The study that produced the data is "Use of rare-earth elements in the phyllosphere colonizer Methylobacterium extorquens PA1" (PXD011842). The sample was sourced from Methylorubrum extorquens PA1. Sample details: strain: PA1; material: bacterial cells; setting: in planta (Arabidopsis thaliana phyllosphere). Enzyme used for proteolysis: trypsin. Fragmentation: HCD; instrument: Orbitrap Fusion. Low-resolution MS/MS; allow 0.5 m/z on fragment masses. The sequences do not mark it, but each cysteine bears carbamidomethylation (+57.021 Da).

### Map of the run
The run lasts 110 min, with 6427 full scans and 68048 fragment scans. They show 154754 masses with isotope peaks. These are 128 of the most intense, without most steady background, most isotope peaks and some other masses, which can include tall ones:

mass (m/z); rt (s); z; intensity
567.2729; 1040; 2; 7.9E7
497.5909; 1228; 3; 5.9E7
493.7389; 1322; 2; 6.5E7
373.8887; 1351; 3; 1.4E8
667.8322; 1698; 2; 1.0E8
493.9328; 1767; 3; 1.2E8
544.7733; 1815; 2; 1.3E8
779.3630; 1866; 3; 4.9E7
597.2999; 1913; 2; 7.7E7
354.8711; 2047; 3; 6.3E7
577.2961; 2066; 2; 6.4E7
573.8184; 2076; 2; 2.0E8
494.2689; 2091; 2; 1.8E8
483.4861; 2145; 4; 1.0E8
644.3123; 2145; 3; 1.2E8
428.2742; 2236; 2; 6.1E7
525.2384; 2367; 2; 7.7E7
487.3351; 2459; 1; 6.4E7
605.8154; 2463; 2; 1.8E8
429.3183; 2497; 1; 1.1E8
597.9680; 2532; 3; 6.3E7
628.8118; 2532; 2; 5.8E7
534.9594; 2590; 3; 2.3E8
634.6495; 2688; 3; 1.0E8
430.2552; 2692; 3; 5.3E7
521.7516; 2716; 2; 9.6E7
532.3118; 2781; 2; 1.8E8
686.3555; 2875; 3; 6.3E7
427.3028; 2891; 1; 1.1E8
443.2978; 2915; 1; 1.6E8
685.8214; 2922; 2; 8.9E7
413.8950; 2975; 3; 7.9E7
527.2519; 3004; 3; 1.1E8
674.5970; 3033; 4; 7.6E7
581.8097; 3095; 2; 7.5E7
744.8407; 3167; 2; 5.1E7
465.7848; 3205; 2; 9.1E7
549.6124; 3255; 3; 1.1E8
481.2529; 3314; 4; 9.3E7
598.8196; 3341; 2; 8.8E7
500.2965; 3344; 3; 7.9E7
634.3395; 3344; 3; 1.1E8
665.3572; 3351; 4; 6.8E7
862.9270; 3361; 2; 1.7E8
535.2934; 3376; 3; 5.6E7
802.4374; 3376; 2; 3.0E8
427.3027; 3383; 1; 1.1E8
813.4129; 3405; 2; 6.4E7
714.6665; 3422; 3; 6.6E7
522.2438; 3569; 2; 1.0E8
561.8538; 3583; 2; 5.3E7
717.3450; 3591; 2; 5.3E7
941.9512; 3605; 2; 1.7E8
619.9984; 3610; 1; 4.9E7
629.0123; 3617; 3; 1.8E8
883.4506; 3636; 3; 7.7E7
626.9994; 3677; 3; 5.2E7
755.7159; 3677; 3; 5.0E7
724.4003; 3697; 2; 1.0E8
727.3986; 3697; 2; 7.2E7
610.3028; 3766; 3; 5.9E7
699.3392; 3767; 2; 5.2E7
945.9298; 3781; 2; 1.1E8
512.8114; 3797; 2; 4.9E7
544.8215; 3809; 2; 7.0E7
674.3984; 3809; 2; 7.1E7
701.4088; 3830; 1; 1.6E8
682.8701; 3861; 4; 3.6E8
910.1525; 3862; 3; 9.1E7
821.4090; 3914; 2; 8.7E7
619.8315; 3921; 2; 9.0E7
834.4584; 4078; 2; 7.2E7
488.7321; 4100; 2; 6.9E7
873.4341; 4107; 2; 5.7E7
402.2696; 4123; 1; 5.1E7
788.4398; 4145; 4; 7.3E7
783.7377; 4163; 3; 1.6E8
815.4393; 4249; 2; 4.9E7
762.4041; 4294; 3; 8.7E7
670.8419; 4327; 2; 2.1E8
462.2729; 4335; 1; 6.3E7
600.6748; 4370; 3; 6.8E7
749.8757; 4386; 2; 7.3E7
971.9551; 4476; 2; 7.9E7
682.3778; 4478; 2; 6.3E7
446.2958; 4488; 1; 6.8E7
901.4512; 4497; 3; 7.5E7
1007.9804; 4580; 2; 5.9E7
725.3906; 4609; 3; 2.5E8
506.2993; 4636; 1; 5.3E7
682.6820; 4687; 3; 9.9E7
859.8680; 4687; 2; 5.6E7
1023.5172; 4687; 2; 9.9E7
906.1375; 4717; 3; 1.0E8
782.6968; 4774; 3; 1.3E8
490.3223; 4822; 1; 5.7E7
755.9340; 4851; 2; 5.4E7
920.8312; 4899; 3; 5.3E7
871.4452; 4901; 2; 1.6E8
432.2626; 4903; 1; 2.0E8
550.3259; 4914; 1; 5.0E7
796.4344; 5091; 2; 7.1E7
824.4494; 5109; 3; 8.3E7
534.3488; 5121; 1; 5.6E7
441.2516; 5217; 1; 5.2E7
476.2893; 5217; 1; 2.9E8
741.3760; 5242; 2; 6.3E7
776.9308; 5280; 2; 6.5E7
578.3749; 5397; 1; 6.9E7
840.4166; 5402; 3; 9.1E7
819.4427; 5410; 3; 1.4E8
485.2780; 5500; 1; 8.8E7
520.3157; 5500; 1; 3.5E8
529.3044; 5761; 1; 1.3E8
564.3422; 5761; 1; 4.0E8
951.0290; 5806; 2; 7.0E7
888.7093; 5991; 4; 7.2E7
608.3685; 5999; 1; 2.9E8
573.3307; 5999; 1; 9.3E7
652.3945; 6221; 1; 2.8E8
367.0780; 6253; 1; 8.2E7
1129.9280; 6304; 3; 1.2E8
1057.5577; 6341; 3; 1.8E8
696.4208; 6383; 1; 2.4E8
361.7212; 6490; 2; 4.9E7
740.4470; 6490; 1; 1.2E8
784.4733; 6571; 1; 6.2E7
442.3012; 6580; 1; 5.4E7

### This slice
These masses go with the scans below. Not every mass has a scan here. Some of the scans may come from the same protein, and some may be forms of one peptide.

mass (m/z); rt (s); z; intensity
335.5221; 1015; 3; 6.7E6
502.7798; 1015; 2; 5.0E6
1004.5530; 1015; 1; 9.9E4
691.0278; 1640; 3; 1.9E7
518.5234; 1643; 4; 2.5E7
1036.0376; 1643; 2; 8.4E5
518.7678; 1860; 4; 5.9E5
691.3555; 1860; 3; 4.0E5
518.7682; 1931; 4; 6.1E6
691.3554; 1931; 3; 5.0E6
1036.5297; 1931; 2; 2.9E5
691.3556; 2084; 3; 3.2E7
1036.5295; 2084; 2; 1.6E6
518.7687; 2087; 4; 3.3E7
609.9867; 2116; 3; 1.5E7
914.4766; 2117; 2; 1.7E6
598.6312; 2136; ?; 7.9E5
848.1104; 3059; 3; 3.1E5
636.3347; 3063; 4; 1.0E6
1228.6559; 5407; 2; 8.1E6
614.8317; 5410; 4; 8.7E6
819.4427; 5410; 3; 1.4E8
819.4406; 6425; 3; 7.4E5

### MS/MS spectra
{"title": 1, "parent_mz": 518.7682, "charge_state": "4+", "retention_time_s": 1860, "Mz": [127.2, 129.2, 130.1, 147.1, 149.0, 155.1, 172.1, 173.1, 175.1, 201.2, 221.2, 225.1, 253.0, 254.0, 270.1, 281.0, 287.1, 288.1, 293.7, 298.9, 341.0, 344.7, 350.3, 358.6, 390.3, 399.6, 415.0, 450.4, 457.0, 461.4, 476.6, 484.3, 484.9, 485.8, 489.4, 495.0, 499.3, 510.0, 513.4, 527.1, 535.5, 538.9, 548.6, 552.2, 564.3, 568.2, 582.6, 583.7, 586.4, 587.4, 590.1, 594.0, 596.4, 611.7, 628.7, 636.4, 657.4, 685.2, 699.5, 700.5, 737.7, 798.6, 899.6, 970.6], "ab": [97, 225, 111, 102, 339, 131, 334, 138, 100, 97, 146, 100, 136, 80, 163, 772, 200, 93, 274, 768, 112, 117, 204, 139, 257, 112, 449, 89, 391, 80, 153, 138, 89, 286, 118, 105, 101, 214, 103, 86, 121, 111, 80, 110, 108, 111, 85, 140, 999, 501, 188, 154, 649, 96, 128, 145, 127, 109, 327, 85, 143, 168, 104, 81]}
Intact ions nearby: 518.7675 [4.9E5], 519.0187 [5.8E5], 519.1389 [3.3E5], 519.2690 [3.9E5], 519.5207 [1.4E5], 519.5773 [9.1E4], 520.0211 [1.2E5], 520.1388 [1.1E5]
Peptide call: NGDPSKGETN(deam)TATVLPVKDK
Est. probability: 75%
Other candidates: N(deam)GDPSKGETNTATVLPVKDK (confidence 20%)
Fragment assignments under the best match: 147.1 is y1 | 390.3 is y3 | 489.4 is y4 | 586.4 is y5 | 699.5 is y6 | 350.3 is y6(2+) | 798.6 is y7 | 899.6 is y8 | 450.4 is y8(2+) | 970.6 is y9 | 485.8 is y9(2+) | 594.0 is y11(2+) | 737.7 is y14(2+) | 596.4 is y17(3+) | 172.1 is b2 | 287.1 is b3 | 155.1 is b2-NH3 | 270.1 is b3-NH3 | 700.5 is y6 13C

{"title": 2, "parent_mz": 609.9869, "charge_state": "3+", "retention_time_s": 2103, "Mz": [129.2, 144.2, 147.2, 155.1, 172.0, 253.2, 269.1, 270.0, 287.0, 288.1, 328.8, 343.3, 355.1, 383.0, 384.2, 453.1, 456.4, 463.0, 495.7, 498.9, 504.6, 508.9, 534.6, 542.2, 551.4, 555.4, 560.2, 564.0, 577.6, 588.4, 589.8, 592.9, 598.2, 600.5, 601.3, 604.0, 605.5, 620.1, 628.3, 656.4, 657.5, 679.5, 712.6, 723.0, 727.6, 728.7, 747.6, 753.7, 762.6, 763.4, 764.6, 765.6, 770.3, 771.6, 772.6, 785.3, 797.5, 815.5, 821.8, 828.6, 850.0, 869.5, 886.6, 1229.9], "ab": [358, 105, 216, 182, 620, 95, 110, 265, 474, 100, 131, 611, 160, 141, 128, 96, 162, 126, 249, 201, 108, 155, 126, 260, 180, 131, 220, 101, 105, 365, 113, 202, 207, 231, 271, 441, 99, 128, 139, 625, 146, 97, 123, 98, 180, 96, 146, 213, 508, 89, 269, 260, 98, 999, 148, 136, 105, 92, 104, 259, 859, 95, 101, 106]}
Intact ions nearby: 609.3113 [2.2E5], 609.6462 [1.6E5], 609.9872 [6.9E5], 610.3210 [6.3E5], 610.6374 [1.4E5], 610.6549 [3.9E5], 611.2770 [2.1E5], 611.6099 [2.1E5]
Peptide call: NGDPSKGETNTATVLPVK
Est. probability: 99%
Other candidates: n/a
Fragment assignments: 147.2 is y1 | 343.3 is y3 | 456.4 is y4 | 555.4 is y5 | 656.4 is y6 | 727.6 is y7 | 828.6 is y8 | 679.5 is y13(2+) | 723.0 is y14(2+) | 771.6 is y15(2+) | 172.0 is b2 | 287.0 is b3 | 785.3 is b8 | 551.4 is b11(2+) | 129.2 is y1-H2O | 762.6 is y15-H2O(2+) | 155.1 is b2-NH3 | 269.1 is b3-H2O | 144.2 is a2 or b3(2+) | 328.8 is b7(2+) or y6(2+) | 628.3 is a7 or b13-H2O(2+) | 604.0 is p-H2O(3+) | 657.5 is y6 13C | 728.7 is y7 13C

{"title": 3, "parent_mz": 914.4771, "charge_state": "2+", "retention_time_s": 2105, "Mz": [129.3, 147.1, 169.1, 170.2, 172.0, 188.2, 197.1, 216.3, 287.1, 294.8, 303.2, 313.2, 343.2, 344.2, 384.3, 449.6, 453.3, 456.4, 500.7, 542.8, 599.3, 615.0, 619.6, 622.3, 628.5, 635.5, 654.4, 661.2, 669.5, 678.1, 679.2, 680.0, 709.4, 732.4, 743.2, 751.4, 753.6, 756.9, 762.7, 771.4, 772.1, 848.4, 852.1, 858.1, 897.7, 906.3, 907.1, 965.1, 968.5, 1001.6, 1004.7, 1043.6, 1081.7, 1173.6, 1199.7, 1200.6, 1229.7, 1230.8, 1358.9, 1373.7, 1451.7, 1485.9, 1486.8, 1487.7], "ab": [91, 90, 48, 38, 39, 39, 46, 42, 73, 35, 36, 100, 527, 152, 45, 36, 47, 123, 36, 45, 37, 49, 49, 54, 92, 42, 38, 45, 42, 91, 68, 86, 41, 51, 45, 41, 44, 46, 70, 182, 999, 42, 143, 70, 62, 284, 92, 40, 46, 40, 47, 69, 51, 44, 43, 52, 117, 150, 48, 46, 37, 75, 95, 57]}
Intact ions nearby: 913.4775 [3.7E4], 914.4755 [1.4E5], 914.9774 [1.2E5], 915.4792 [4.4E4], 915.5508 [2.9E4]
Same neutral mass as scan 2, at another charge and at about the same time. The peaks in common include scan 2's b2, b3, y1, y3, y4 and y15(2+).
Peptide call: NGDPSKGETNTATVLPVK
Est. probability: 99%
Other candidates: n/a
Fragment assignments: 147.1 is y1 | 343.2 is y3 | 456.4 is y4 | 1043.6 is y10 | 1229.7 is y12 | 771.4 is y15(2+) | 172.0 is b2 | 287.1 is b3 | 384.3 is b4 | 599.3 is b6 | 709.4 is y7-H2O | 453.3 is b5-H2O | 628.5 is b13-H2O(2+) or a7 | 906.3 is p-NH3(2+)

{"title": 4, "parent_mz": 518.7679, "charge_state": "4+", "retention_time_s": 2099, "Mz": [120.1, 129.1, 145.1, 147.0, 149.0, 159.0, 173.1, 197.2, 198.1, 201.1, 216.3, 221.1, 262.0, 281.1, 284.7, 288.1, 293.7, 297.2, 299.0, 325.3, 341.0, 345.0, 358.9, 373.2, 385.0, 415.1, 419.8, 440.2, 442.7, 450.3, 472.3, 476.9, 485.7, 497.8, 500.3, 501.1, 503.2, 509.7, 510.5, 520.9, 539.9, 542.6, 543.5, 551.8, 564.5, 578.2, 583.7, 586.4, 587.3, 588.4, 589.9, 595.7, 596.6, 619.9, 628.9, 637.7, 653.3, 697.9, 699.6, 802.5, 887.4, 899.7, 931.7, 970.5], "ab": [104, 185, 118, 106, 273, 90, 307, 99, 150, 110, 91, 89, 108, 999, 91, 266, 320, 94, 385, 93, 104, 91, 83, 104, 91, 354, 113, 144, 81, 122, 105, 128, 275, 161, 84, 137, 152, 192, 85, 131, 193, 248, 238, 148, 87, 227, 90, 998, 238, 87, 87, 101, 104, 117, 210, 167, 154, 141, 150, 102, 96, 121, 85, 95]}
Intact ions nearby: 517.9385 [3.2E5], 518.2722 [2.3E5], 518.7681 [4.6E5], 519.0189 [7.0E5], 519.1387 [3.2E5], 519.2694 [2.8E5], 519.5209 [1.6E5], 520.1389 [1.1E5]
Peptide call: N(deam)GDPSKGETNTATVLPVKDK
Est. probability: 98%
Other candidates: n/a
Fragment assignments: 147.0 is y1 | 262.0 is y2 | 586.4 is y5 | 293.7 is y5(2+) | 899.7 is y8 | 970.5 is y9 | 173.1 is b2 | 288.1 is b3 | 887.4 is b9 | 551.8 is b11(2+) | 637.7 is b13(2+) | 129.1 is y1-H2O | 373.2 is y3-NH3 | 145.1 is a2 | 472.3 is b5 or y4-NH3 | 699.6 is y6 or y13-H2O(2+)

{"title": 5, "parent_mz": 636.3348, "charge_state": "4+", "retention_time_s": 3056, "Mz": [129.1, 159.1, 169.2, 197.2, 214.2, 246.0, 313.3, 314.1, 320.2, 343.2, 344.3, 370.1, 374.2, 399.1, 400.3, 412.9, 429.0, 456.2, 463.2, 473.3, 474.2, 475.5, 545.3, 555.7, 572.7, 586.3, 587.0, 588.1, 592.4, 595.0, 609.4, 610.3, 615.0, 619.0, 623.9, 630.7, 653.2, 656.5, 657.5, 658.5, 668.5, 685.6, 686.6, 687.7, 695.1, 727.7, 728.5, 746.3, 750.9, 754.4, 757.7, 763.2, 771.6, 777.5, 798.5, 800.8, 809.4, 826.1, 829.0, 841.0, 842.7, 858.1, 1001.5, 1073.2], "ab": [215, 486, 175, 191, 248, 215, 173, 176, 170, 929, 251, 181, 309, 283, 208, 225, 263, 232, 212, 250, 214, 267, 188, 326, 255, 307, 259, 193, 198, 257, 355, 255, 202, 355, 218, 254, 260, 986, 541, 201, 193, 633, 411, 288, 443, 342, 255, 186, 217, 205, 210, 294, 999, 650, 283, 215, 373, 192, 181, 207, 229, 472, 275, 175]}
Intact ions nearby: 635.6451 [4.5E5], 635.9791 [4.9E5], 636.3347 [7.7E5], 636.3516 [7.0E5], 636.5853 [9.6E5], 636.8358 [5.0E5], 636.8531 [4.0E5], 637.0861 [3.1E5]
Against scan 3, this peptide measures about 714.37 Da heavier. Shared peaks include scan 3's y3, y4 and y15(2+). Shifted by that mass: scan 3's b3 to 1001.5 (b9 here).
Peptide call: VNWSVKN(deam)GDPSKGETNTATVLPVK
Est. probability: 90%
Other candidates: n/a
Fragment assignments: 246.0 is y2 | 343.2 is y3 | 456.2 is y4 | 656.5 is y6 | 727.7 is y7 | 771.6 is y15(2+) | 829.0 is y16(2+) | 653.2 is y19(3+) | 777.5 is y22(3+) | 214.2 is b2 | 586.3 is b5 | 1001.5 is b9 | 129.1 is y1-H2O | 197.2 is b2-NH3 | 159.1 is W immonium

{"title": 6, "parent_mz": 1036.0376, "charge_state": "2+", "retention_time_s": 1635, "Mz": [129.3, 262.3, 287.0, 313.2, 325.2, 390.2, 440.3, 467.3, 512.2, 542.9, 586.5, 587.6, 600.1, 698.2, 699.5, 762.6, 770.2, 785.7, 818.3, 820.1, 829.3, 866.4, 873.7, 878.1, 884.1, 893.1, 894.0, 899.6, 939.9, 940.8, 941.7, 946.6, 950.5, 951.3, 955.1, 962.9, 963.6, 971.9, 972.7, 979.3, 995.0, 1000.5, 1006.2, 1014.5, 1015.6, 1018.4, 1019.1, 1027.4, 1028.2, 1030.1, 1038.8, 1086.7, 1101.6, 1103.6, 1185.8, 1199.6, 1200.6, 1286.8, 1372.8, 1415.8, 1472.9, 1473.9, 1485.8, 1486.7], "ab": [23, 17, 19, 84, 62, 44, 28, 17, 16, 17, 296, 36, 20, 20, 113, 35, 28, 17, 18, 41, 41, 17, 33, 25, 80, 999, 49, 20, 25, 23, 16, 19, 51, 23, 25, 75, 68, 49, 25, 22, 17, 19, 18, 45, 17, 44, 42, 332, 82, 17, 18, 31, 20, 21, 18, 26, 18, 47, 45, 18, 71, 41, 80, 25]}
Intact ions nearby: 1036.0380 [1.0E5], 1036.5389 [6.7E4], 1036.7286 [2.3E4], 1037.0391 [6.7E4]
Relative to scan 4, the neutral mass is about 0.98 Da lighter. The peaks in common include scan 4's y2, y5 and y8.
Peptide call: NGDPSKGETNTATVLPVKDK
Est. probability: 99%
Other candidates: n/a
Fragment assignments: 262.3 is y2 | 390.2 is y3 | 586.5 is y5 | 699.5 is y6 | 899.6 is y8 | 1286.8 is y12 | 1472.9 is y14 | 893.1 is y17(2+) | 950.5 is y18(2+) | 979.3 is y19(2+) | 1000.5 is b10 | 1101.6 is b11 | 1372.8 is b14 | 1485.8 is b15 | 129.3 is y1-H2O | 884.1 is y17-H2O(2+) | 1027.4 is p-H2O(2+) | 587.6 is y5 13C | 1473.9 is y14 13C | 1486.7 is b15 13C

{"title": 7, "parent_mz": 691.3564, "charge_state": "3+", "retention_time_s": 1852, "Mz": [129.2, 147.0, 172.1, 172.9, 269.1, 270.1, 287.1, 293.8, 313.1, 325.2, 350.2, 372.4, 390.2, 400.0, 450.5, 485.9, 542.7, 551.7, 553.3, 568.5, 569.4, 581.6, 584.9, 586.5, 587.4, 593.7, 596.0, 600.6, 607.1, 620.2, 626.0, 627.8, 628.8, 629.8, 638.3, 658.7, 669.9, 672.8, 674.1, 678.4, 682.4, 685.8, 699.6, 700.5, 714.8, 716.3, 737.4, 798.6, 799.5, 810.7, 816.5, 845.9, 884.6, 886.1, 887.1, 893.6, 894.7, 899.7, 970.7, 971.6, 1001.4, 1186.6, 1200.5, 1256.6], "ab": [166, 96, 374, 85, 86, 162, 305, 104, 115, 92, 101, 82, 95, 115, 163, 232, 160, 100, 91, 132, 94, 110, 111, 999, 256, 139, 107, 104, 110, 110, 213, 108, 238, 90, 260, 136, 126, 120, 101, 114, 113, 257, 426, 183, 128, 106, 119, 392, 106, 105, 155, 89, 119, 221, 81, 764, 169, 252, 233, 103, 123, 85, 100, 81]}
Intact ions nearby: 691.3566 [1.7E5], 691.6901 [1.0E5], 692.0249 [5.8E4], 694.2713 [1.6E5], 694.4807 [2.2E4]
The same neutral mass as scan 4, at another charge, but 4 min earlier. A modification may sit on another residue here, which would move the fragments between the two sites. Shared peaks include scan 4's b11(2+), y1, y5, y5(2+), y8 and y9.
Peptide call: NGDPSKGETN(deam)TATVLPVKDK
Est. probability: 95%
Other candidates: n/a
Fragment assignments: 147.0 is y1 | 390.2 is y3 | 586.5 is y5 | 293.8 is y5(2+) | 699.6 is y6 | 798.6 is y7 | 400.0 is y7(2+) | 899.7 is y8 | 450.5 is y8(2+) | 970.7 is y9 | 1186.6 is y11 | 737.4 is y14(2+) | 893.6 is y17(2+) | 172.1 is b2 | 287.1 is b3 | 1001.4 is b10 | 551.7 is b11(2+) | 129.2 is y1-H2O | 372.4 is y3-H2O | 269.1 is b3-H2O | 270.1 is b3-NH3 | 1256.6 is b13-H2O | 678.4 is b14-H2O(2+) | 685.8 is p-H2O(3+) | 700.5 is y6 13C | 799.5 is y7 13C | 971.6 is y9 13C

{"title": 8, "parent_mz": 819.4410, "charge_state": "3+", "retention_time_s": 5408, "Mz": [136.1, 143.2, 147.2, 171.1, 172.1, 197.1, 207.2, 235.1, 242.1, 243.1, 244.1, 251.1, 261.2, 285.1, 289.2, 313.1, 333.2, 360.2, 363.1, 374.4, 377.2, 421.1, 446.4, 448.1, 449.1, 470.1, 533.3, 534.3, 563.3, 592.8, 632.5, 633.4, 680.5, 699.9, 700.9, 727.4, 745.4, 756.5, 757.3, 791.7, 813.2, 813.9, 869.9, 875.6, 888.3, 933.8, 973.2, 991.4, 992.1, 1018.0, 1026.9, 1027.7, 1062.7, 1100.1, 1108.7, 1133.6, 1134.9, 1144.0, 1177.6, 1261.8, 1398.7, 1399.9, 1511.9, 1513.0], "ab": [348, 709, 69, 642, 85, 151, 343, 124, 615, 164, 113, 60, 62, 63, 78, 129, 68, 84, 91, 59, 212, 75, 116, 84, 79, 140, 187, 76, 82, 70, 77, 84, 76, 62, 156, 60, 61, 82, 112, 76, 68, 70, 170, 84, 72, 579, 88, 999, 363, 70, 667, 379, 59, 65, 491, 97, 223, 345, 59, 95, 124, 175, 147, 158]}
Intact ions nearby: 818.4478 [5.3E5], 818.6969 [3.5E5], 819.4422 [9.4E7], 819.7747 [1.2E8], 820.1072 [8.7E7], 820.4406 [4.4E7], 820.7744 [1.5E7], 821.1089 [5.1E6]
Peptide call: GLAYADGAILLHQADTTLVSLDAK
Est. probability: 99%
Other candidates: n/a
Fragment assignments: 147.2 is y1 | 333.2 is y3 | 446.4 is y4 | 533.3 is y5 | 632.5 is y6 | 745.4 is y7 | 1133.6 is y11 | 1261.8 is y12 | 1398.7 is y13 | 699.9 is y13(2+) | 1511.9 is y14 | 756.5 is y14(2+) | 813.2 is y15(2+) | 869.9 is y16(2+) | 933.8 is y18(2+) | 991.4 is y19(2+) | 1026.9 is y20(2+) | 1144.0 is y22(2+) | 171.1 is b2 | 242.1 is b3 | 360.2 is b8(2+) | 727.4 is y7-H2O | 1177.6 is b12-H2O | 143.2 is a2 | 377.2 is a4 | 563.3 is a6 | 136.1 is Y immonium | 534.3 is y5 13C | 1513.0 is y14 13C

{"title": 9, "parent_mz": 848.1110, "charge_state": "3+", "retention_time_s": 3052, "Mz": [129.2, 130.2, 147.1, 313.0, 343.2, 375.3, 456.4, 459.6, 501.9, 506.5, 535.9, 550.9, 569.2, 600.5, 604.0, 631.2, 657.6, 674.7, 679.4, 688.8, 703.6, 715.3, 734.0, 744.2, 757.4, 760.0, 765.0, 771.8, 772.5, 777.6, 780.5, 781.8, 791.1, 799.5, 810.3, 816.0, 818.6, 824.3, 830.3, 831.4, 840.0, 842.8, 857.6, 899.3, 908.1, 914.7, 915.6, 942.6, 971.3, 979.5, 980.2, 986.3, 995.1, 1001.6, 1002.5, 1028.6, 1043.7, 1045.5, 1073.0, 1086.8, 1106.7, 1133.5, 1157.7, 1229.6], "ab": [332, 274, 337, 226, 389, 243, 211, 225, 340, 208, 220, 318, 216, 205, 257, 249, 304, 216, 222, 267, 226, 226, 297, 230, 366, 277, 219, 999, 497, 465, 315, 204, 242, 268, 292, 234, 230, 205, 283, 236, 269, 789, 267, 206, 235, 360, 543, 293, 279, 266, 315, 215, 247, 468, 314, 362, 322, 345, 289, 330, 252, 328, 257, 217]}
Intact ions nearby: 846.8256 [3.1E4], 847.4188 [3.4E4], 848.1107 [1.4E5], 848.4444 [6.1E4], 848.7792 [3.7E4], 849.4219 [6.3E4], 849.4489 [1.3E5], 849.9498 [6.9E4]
The same neutral mass as scan 5, in a different charge state and at about the same time. The peaks in common include that scan's b9, y3, y4 and y15(2+).
Peptide call: VNWSVKN(deam)GDPSKGETNTATVLPVK
Est. probability: 75%
Other candidates: VN(deam)WSVKNGDPSKGETNTATVLPVK (confidence 15%)
Fragment assignments under the best match: 147.1 is y1 | 343.2 is y3 | 456.4 is y4 | 942.6 is y9 | 1043.7 is y10 | 1229.6 is y12 | 679.4 is y13(2+) | 771.8 is y15(2+) | 857.6 is y17(2+) | 979.5 is y19(2+) | 1028.6 is y20(2+) | 715.3 is y21(3+) | 1001.6 is b9 | 657.6 is b12(2+) | 799.5 is b23(3+) | 129.2 is y1-H2O | 1002.5 is b9 13C

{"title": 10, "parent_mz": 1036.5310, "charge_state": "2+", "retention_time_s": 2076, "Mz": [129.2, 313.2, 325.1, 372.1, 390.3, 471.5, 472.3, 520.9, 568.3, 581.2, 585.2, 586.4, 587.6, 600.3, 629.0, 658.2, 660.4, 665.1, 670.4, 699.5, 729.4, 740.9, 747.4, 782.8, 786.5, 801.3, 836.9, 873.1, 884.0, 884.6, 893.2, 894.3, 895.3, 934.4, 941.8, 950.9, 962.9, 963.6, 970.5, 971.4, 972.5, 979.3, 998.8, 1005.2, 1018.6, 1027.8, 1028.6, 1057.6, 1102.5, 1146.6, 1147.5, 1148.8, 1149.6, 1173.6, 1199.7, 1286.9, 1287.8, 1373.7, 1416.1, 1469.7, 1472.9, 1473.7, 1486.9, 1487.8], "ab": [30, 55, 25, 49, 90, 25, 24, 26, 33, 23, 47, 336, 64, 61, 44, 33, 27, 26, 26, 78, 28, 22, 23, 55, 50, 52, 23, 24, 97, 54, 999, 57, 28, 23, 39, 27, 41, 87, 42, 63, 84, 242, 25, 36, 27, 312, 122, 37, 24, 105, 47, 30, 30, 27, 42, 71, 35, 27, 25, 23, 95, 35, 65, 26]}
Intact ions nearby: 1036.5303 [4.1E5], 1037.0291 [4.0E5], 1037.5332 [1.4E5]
Same neutral mass as scan 7, at another charge, but 4 min later. A modification may sit on another residue here, which would move the fragments between the two sites. Shared peaks include that scan's y3, y5 and y17(2+).
Peptide call: N(deam)GDPSKGETNTATVLPVKDK
Est. probability: 90%
Other candidates: n/a
Fragment assignments: 390.3 is y3 | 586.4 is y5 | 1286.9 is y12 | 1472.9 is y14 | 893.2 is y17(2+) | 979.3 is y19(2+) | 600.3 is b6 | 786.5 is b8 | 1102.5 is b11 | 1173.6 is b12 | 1373.7 is b14 | 1486.9 is b15 | 963.6 is b19(2+) | 129.2 is y1-H2O | 884.0 is y17-H2O(2+) | 1469.7 is b15-NH3 | 1027.8 is p-H2O(2+) | 587.6 is y5 13C | 1287.8 is y12 13C | 1473.7 is y14 13C | 1487.8 is b15 13C

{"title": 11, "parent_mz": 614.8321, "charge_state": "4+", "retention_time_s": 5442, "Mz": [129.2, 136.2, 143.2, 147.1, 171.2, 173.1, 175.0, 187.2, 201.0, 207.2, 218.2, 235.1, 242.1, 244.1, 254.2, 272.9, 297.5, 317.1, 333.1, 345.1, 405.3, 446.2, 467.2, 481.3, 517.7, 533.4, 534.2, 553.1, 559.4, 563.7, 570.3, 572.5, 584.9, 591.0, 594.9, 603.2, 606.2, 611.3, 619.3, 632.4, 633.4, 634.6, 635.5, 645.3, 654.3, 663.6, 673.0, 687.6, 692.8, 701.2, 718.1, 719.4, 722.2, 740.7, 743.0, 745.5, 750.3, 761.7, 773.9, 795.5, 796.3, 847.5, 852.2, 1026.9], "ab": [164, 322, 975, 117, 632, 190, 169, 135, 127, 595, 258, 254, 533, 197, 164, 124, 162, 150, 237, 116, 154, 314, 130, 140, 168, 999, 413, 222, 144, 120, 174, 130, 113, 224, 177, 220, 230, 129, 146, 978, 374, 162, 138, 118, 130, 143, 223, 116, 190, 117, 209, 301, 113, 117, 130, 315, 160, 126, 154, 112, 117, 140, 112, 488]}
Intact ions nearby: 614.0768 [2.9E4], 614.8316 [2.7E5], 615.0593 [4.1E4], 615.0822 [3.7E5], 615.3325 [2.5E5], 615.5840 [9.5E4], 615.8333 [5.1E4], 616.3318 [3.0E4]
The same neutral mass as scan 8, at another charge. Recurring here: that scan's b3, y1, y3, y4, y5, y6, y7 and y20(2+).
Peptide call: GLAYADGAILLHQADTTLVSLDAK
Est. probability: 99%
Other candidates: n/a
Fragment assignments: 147.1 is y1 | 218.2 is y2 | 333.1 is y3 | 446.2 is y4 | 533.4 is y5 | 632.4 is y6 | 745.5 is y7 | 467.2 is y13(3+) | 1026.9 is y20(2+) | 171.2 is b2 | 242.1 is b3 | 405.3 is b4 | 719.4 is b8 | 129.2 is y1-H2O | 143.2 is a2 | 136.2 is Y immonium | 633.4 is y6 13C

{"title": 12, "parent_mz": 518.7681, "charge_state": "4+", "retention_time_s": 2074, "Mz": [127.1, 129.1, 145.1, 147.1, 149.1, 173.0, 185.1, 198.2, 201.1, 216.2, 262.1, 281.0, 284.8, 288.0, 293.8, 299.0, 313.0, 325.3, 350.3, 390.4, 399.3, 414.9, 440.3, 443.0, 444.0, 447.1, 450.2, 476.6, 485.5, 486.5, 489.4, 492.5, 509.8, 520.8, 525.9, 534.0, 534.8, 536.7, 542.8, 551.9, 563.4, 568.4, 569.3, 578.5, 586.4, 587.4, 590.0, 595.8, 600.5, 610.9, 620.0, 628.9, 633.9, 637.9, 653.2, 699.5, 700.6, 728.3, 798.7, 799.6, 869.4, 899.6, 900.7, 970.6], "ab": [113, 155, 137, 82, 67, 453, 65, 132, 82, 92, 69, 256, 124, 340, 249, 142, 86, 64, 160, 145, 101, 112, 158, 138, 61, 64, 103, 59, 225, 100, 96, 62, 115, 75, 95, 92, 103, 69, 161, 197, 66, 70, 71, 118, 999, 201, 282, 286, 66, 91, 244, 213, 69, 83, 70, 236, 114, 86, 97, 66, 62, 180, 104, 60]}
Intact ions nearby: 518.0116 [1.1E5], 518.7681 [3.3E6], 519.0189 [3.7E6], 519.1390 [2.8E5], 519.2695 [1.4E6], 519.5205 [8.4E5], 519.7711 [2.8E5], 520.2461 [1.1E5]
Same precursor as scan 4 and at about the same time. The peaks in common include scan 4's b11(2+), b13(2+), y1, y2, y5, y5(2+), y8 and y9.
Peptide call: N(deam)GDPSKGETNTATVLPVKDK
Est. probability: 98%
Other candidates: n/a
Fragment assignments: 147.1 is y1 | 262.1 is y2 | 390.4 is y3 | 489.4 is y4 | 586.4 is y5 | 293.8 is y5(2+) | 699.5 is y6 | 350.3 is y6(2+) | 798.7 is y7 | 899.6 is y8 | 970.6 is y9 | 563.4 is y16(3+) | 653.2 is y19(3+) | 173.0 is b2 | 288.0 is b3 | 551.9 is b11(2+) | 637.9 is b13(2+) | 129.1 is y1-H2O | 568.4 is y5-H2O | 569.3 is y5-NH3 | 869.4 is b9-H2O | 542.8 is b11-H2O(2+) | 578.5 is b12-H2O(2+) | 628.9 is b13-H2O(2+) | 145.1 is a2 | 700.6 is y6 13C | 900.7 is y8 13C

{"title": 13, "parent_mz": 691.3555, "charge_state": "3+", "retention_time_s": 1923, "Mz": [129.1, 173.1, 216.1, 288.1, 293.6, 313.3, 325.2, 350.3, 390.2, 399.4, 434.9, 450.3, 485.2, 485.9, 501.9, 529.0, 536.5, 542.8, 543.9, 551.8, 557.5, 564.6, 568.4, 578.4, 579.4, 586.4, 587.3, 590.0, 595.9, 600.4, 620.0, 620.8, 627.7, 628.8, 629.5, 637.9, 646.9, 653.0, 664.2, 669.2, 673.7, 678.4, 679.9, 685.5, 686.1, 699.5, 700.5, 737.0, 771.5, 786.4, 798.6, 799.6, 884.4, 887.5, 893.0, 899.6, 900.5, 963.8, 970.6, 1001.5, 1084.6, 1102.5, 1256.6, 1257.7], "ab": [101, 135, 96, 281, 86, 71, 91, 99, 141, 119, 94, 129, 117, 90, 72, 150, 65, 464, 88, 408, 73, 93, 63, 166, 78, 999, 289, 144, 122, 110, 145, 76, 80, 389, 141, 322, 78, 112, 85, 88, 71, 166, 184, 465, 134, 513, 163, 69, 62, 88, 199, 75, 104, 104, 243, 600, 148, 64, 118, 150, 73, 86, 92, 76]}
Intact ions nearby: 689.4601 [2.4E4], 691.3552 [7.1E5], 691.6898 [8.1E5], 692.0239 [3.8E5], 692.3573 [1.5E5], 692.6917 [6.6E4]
Same neutral mass as scan 12, at another charge, but 3 min earlier. The peaks in common include scan 12's y3, y5, y5(2+), y6, y6(2+), y7, y8 and y9.
Peptide call: N(deam)GDPSKGETNTATVLPVKDK
Est. probability: 98%
Other candidates: n/a
Fragment assignments: 390.2 is y3 | 586.4 is y5 | 293.6 is y5(2+) | 699.5 is y6 | 350.3 is y6(2+) | 798.6 is y7 | 899.6 is y8 | 450.3 is y8(2+) | 970.6 is y9 | 536.5 is y10(2+) | 737.0 is y14(2+) | 893.0 is y17(2+) | 595.9 is y17(3+) | 173.1 is b2 | 288.1 is b3 | 600.4 is b6 | 786.4 is b8 | 887.5 is b9 | 1001.5 is b10 | 1102.5 is b11 | 551.8 is b11(2+) | 637.9 is b13(2+) | 963.8 is b19(2+) | 129.1 is y1-H2O | 568.4 is y5-H2O | 1084.6 is b11-H2O | 542.8 is b11-H2O(2+) | 578.4 is b12-H2O(2+) | 1256.6 is b13-H2O | 628.8 is b13-H2O(2+) | 678.4 is b14-H2O(2+) | 685.5 is p-H2O(3+) | 700.5 is y6 13C | 799.6 is y7 13C | 900.5 is y8 13C | 1257.7 is b13-H2O 13C

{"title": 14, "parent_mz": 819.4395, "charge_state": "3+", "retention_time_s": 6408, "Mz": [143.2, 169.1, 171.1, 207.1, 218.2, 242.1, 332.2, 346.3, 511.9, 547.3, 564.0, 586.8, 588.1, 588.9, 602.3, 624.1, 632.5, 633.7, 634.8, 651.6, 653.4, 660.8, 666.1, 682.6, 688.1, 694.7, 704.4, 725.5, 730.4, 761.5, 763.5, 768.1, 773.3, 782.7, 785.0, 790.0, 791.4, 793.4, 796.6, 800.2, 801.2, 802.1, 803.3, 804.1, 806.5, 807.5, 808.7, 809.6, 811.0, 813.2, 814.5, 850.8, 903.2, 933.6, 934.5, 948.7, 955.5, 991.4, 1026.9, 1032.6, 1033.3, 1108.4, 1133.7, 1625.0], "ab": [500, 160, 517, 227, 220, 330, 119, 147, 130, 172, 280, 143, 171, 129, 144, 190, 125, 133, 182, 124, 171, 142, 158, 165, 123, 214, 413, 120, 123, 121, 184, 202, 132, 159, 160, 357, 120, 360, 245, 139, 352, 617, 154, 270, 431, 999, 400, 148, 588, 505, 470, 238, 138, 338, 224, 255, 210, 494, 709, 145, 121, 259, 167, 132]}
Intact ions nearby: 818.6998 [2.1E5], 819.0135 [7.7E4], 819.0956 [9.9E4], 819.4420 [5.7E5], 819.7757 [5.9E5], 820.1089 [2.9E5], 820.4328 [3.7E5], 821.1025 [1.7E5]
The same neutral mass as scan 11, at another charge, but 16 min later. The peaks in common include that scan's b2, b3, y2, y6 and y20(2+).
Peptide call: GLAYADGAILLHQADTTLVSLDAK
Est. probability: 90%
Other candidates: n/a
Fragment assignments: 218.2 is y2 | 632.5 is y6 | 1133.7 is y11 | 1625.0 is y15 | 813.2 is y15(2+) | 933.6 is y18(2+) | 991.4 is y19(2+) | 1026.9 is y20(2+) | 1108.4 is y21(2+) | 171.1 is b2 | 242.1 is b3 | 804.1 is y15-H2O(2+) | 653.4 is b13-H2O(2+) | 143.2 is a2

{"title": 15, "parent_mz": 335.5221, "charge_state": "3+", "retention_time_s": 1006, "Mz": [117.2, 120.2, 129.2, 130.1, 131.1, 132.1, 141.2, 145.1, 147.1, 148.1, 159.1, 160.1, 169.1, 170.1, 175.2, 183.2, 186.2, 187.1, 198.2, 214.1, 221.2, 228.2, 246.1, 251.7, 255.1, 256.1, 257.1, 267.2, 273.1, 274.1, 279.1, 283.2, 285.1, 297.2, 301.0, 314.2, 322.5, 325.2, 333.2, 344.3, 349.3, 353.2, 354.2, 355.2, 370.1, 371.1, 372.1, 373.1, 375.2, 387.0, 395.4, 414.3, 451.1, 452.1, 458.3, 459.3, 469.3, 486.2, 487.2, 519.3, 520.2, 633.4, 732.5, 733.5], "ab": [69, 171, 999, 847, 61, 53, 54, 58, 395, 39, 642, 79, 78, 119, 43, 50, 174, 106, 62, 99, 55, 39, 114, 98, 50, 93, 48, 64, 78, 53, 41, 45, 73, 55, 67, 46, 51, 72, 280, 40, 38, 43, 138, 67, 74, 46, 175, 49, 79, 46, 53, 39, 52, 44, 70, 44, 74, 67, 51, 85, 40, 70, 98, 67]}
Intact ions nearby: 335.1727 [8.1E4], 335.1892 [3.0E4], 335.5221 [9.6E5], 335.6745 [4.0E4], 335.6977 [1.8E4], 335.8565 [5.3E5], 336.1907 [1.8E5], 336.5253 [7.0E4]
Peptide call: SGKVNWSVK
Est. probability: 99%
Other candidates: n/a
Fragment assignments: 147.1 is y1 | 246.1 is y2 | 333.2 is y3 | 519.3 is y4 | 633.4 is y5 | 732.5 is y6 | 145.1 is b2 | 273.1 is b3 | 372.1 is b4 | 486.2 is b5 | 129.2 is y1-H2O | 256.1 is b3-NH3 | 354.2 is b4-H2O | 159.1 is W immonium | 373.1 is b4 13C | 520.2 is y4 13C

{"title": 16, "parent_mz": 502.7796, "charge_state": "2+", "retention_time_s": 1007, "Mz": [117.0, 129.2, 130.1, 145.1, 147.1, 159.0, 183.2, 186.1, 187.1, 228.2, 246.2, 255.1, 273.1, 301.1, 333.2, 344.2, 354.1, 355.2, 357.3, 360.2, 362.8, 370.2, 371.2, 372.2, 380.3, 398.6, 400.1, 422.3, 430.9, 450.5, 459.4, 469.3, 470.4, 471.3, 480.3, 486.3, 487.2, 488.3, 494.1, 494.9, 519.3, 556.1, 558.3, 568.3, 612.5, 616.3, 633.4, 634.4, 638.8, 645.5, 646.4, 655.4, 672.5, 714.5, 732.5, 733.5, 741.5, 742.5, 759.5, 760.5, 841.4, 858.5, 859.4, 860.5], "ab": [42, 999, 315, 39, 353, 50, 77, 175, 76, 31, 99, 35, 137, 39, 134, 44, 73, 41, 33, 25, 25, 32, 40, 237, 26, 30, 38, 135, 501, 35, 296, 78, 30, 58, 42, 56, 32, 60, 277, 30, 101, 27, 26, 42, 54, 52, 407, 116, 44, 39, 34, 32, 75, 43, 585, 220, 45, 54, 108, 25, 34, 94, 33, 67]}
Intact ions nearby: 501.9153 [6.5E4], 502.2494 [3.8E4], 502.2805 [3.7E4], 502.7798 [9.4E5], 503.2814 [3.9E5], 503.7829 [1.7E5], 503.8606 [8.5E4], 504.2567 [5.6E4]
Same neutral mass as scan 15, in a different charge state and at about the same time. The peaks in common include that scan's b4, b5, y1, y2, y3, y4, y5 and y6.
Peptide call: SGKVNWSVK
Est. probability: 99%
Other candidates: n/a
Fragment assignments: 147.1 is y1 | 246.2 is y2 | 333.2 is y3 | 519.3 is y4 | 633.4 is y5 | 732.5 is y6 | 860.5 is y7 | 430.9 is y7(2+) | 459.4 is y8(2+) | 145.1 is b2 | 273.1 is b3 | 372.2 is b4 | 486.3 is b5 | 759.5 is b7 | 858.5 is b8 | 129.2 is y1-H2O | 228.2 is y2-H2O | 616.3 is y5-NH3 | 714.5 is y6-H2O | 255.1 is b3-H2O | 469.3 is b5-NH3 | 655.4 is b6-NH3 | 741.5 is b7-H2O | 742.5 is b7-NH3 | 841.4 is b8-NH3 | 117.0 is a2 | 344.2 is a4 | 494.1 is p-H2O(2+) | 159.0 is W immonium | 470.4 is b5-NH3 13C | 634.4 is y5 13C | 733.5 is y6 13C | 760.5 is b7 13C | 859.4 is b8 13C

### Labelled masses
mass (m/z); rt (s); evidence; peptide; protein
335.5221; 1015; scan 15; SGKVNWSVK; Putative PQQ-linked dehydrogenase (A0A2N9ATZ4)
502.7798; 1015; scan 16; SGKVNWSVK; Putative PQQ-linked dehydrogenase (A0A2N9ATZ4)
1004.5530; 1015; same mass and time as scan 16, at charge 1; SGKVNWSVK; Putative PQQ-linked dehydrogenase (A0A2N9ATZ4)
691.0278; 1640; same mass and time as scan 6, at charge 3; NGDPSKGETNTATVLPVKDK; Putative PQQ-linked dehydrogenase (A0A2N9ATZ4)
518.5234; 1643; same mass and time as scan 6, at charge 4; NGDPSKGETNTATVLPVKDK; Putative PQQ-linked dehydrogenase (A0A2N9ATZ4)
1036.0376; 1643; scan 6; NGDPSKGETNTATVLPVKDK; Putative PQQ-linked dehydrogenase (A0A2N9ATZ4)
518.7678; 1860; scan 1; NGDPSKGETN(deam)TATVLPVKDK (site uncertain); Putative PQQ-linked dehydrogenase (A0A2N9ATZ4)
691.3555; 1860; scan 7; NGDPSKGETN(deam)TATVLPVKDK; Putative PQQ-linked dehydrogenase (A0A2N9ATZ4)
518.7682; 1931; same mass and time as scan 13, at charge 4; N(deam)GDPSKGETNTATVLPVKDK; Putative PQQ-linked dehydrogenase (A0A2N9ATZ4)
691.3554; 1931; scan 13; N(deam)GDPSKGETNTATVLPVKDK; Putative PQQ-linked dehydrogenase (A0A2N9ATZ4)
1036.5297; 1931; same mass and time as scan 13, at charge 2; N(deam)GDPSKGETNTATVLPVKDK; Putative PQQ-linked dehydrogenase (A0A2N9ATZ4)
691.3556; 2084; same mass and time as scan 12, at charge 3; N(deam)GDPSKGETNTATVLPVKDK; Putative PQQ-linked dehydrogenase (A0A2N9ATZ4)
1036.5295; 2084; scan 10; N(deam)GDPSKGETNTATVLPVKDK; Putative PQQ-linked dehydrogenase (A0A2N9ATZ4)
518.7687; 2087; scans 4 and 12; N(deam)GDPSKGETNTATVLPVKDK; Putative PQQ-linked dehydrogenase (A0A2N9ATZ4)
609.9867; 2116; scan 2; NGDPSKGETNTATVLPVK; Putative PQQ-linked dehydrogenase (A0A2N9ATZ4)
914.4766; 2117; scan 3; NGDPSKGETNTATVLPVK; Putative PQQ-linked dehydrogenase (A0A2N9ATZ4)
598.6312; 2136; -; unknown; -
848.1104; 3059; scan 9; VNWSVKN(deam)GDPSKGETNTATVLPVK (site uncertain); Putative PQQ-linked dehydrogenase (A0A2N9ATZ4)
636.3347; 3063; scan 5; VNWSVKN(deam)GDPSKGETNTATVLPVK; Putative PQQ-linked dehydrogenase (A0A2N9ATZ4)
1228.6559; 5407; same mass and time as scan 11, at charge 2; GLAYADGAILLHQADTTLVSLDAK; Putative PQQ-linked dehydrogenase (A0A2N9ATZ4)
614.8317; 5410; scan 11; GLAYADGAILLHQADTTLVSLDAK; Putative PQQ-linked dehydrogenase (A0A2N9ATZ4)
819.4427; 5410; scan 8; GLAYADGAILLHQADTTLVSLDAK; Putative PQQ-linked dehydrogenase (A0A2N9ATZ4)
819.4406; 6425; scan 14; GLAYADGAILLHQADTTLVSLDAK; Putative PQQ-linked dehydrogenase (A0A2N9ATZ4)

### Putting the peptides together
- Scans 1, 2, 3, 4, 5, 6, 7, 8, 9, 10, 11, 12, 13, 14, 15 and 16: 5 peptides of Putative PQQ-linked dehydrogenase (TK0001_4166, A0A2N9ATZ4, Methylorubrum extorquens). These scans cover residues 136-188 of its 606 residues.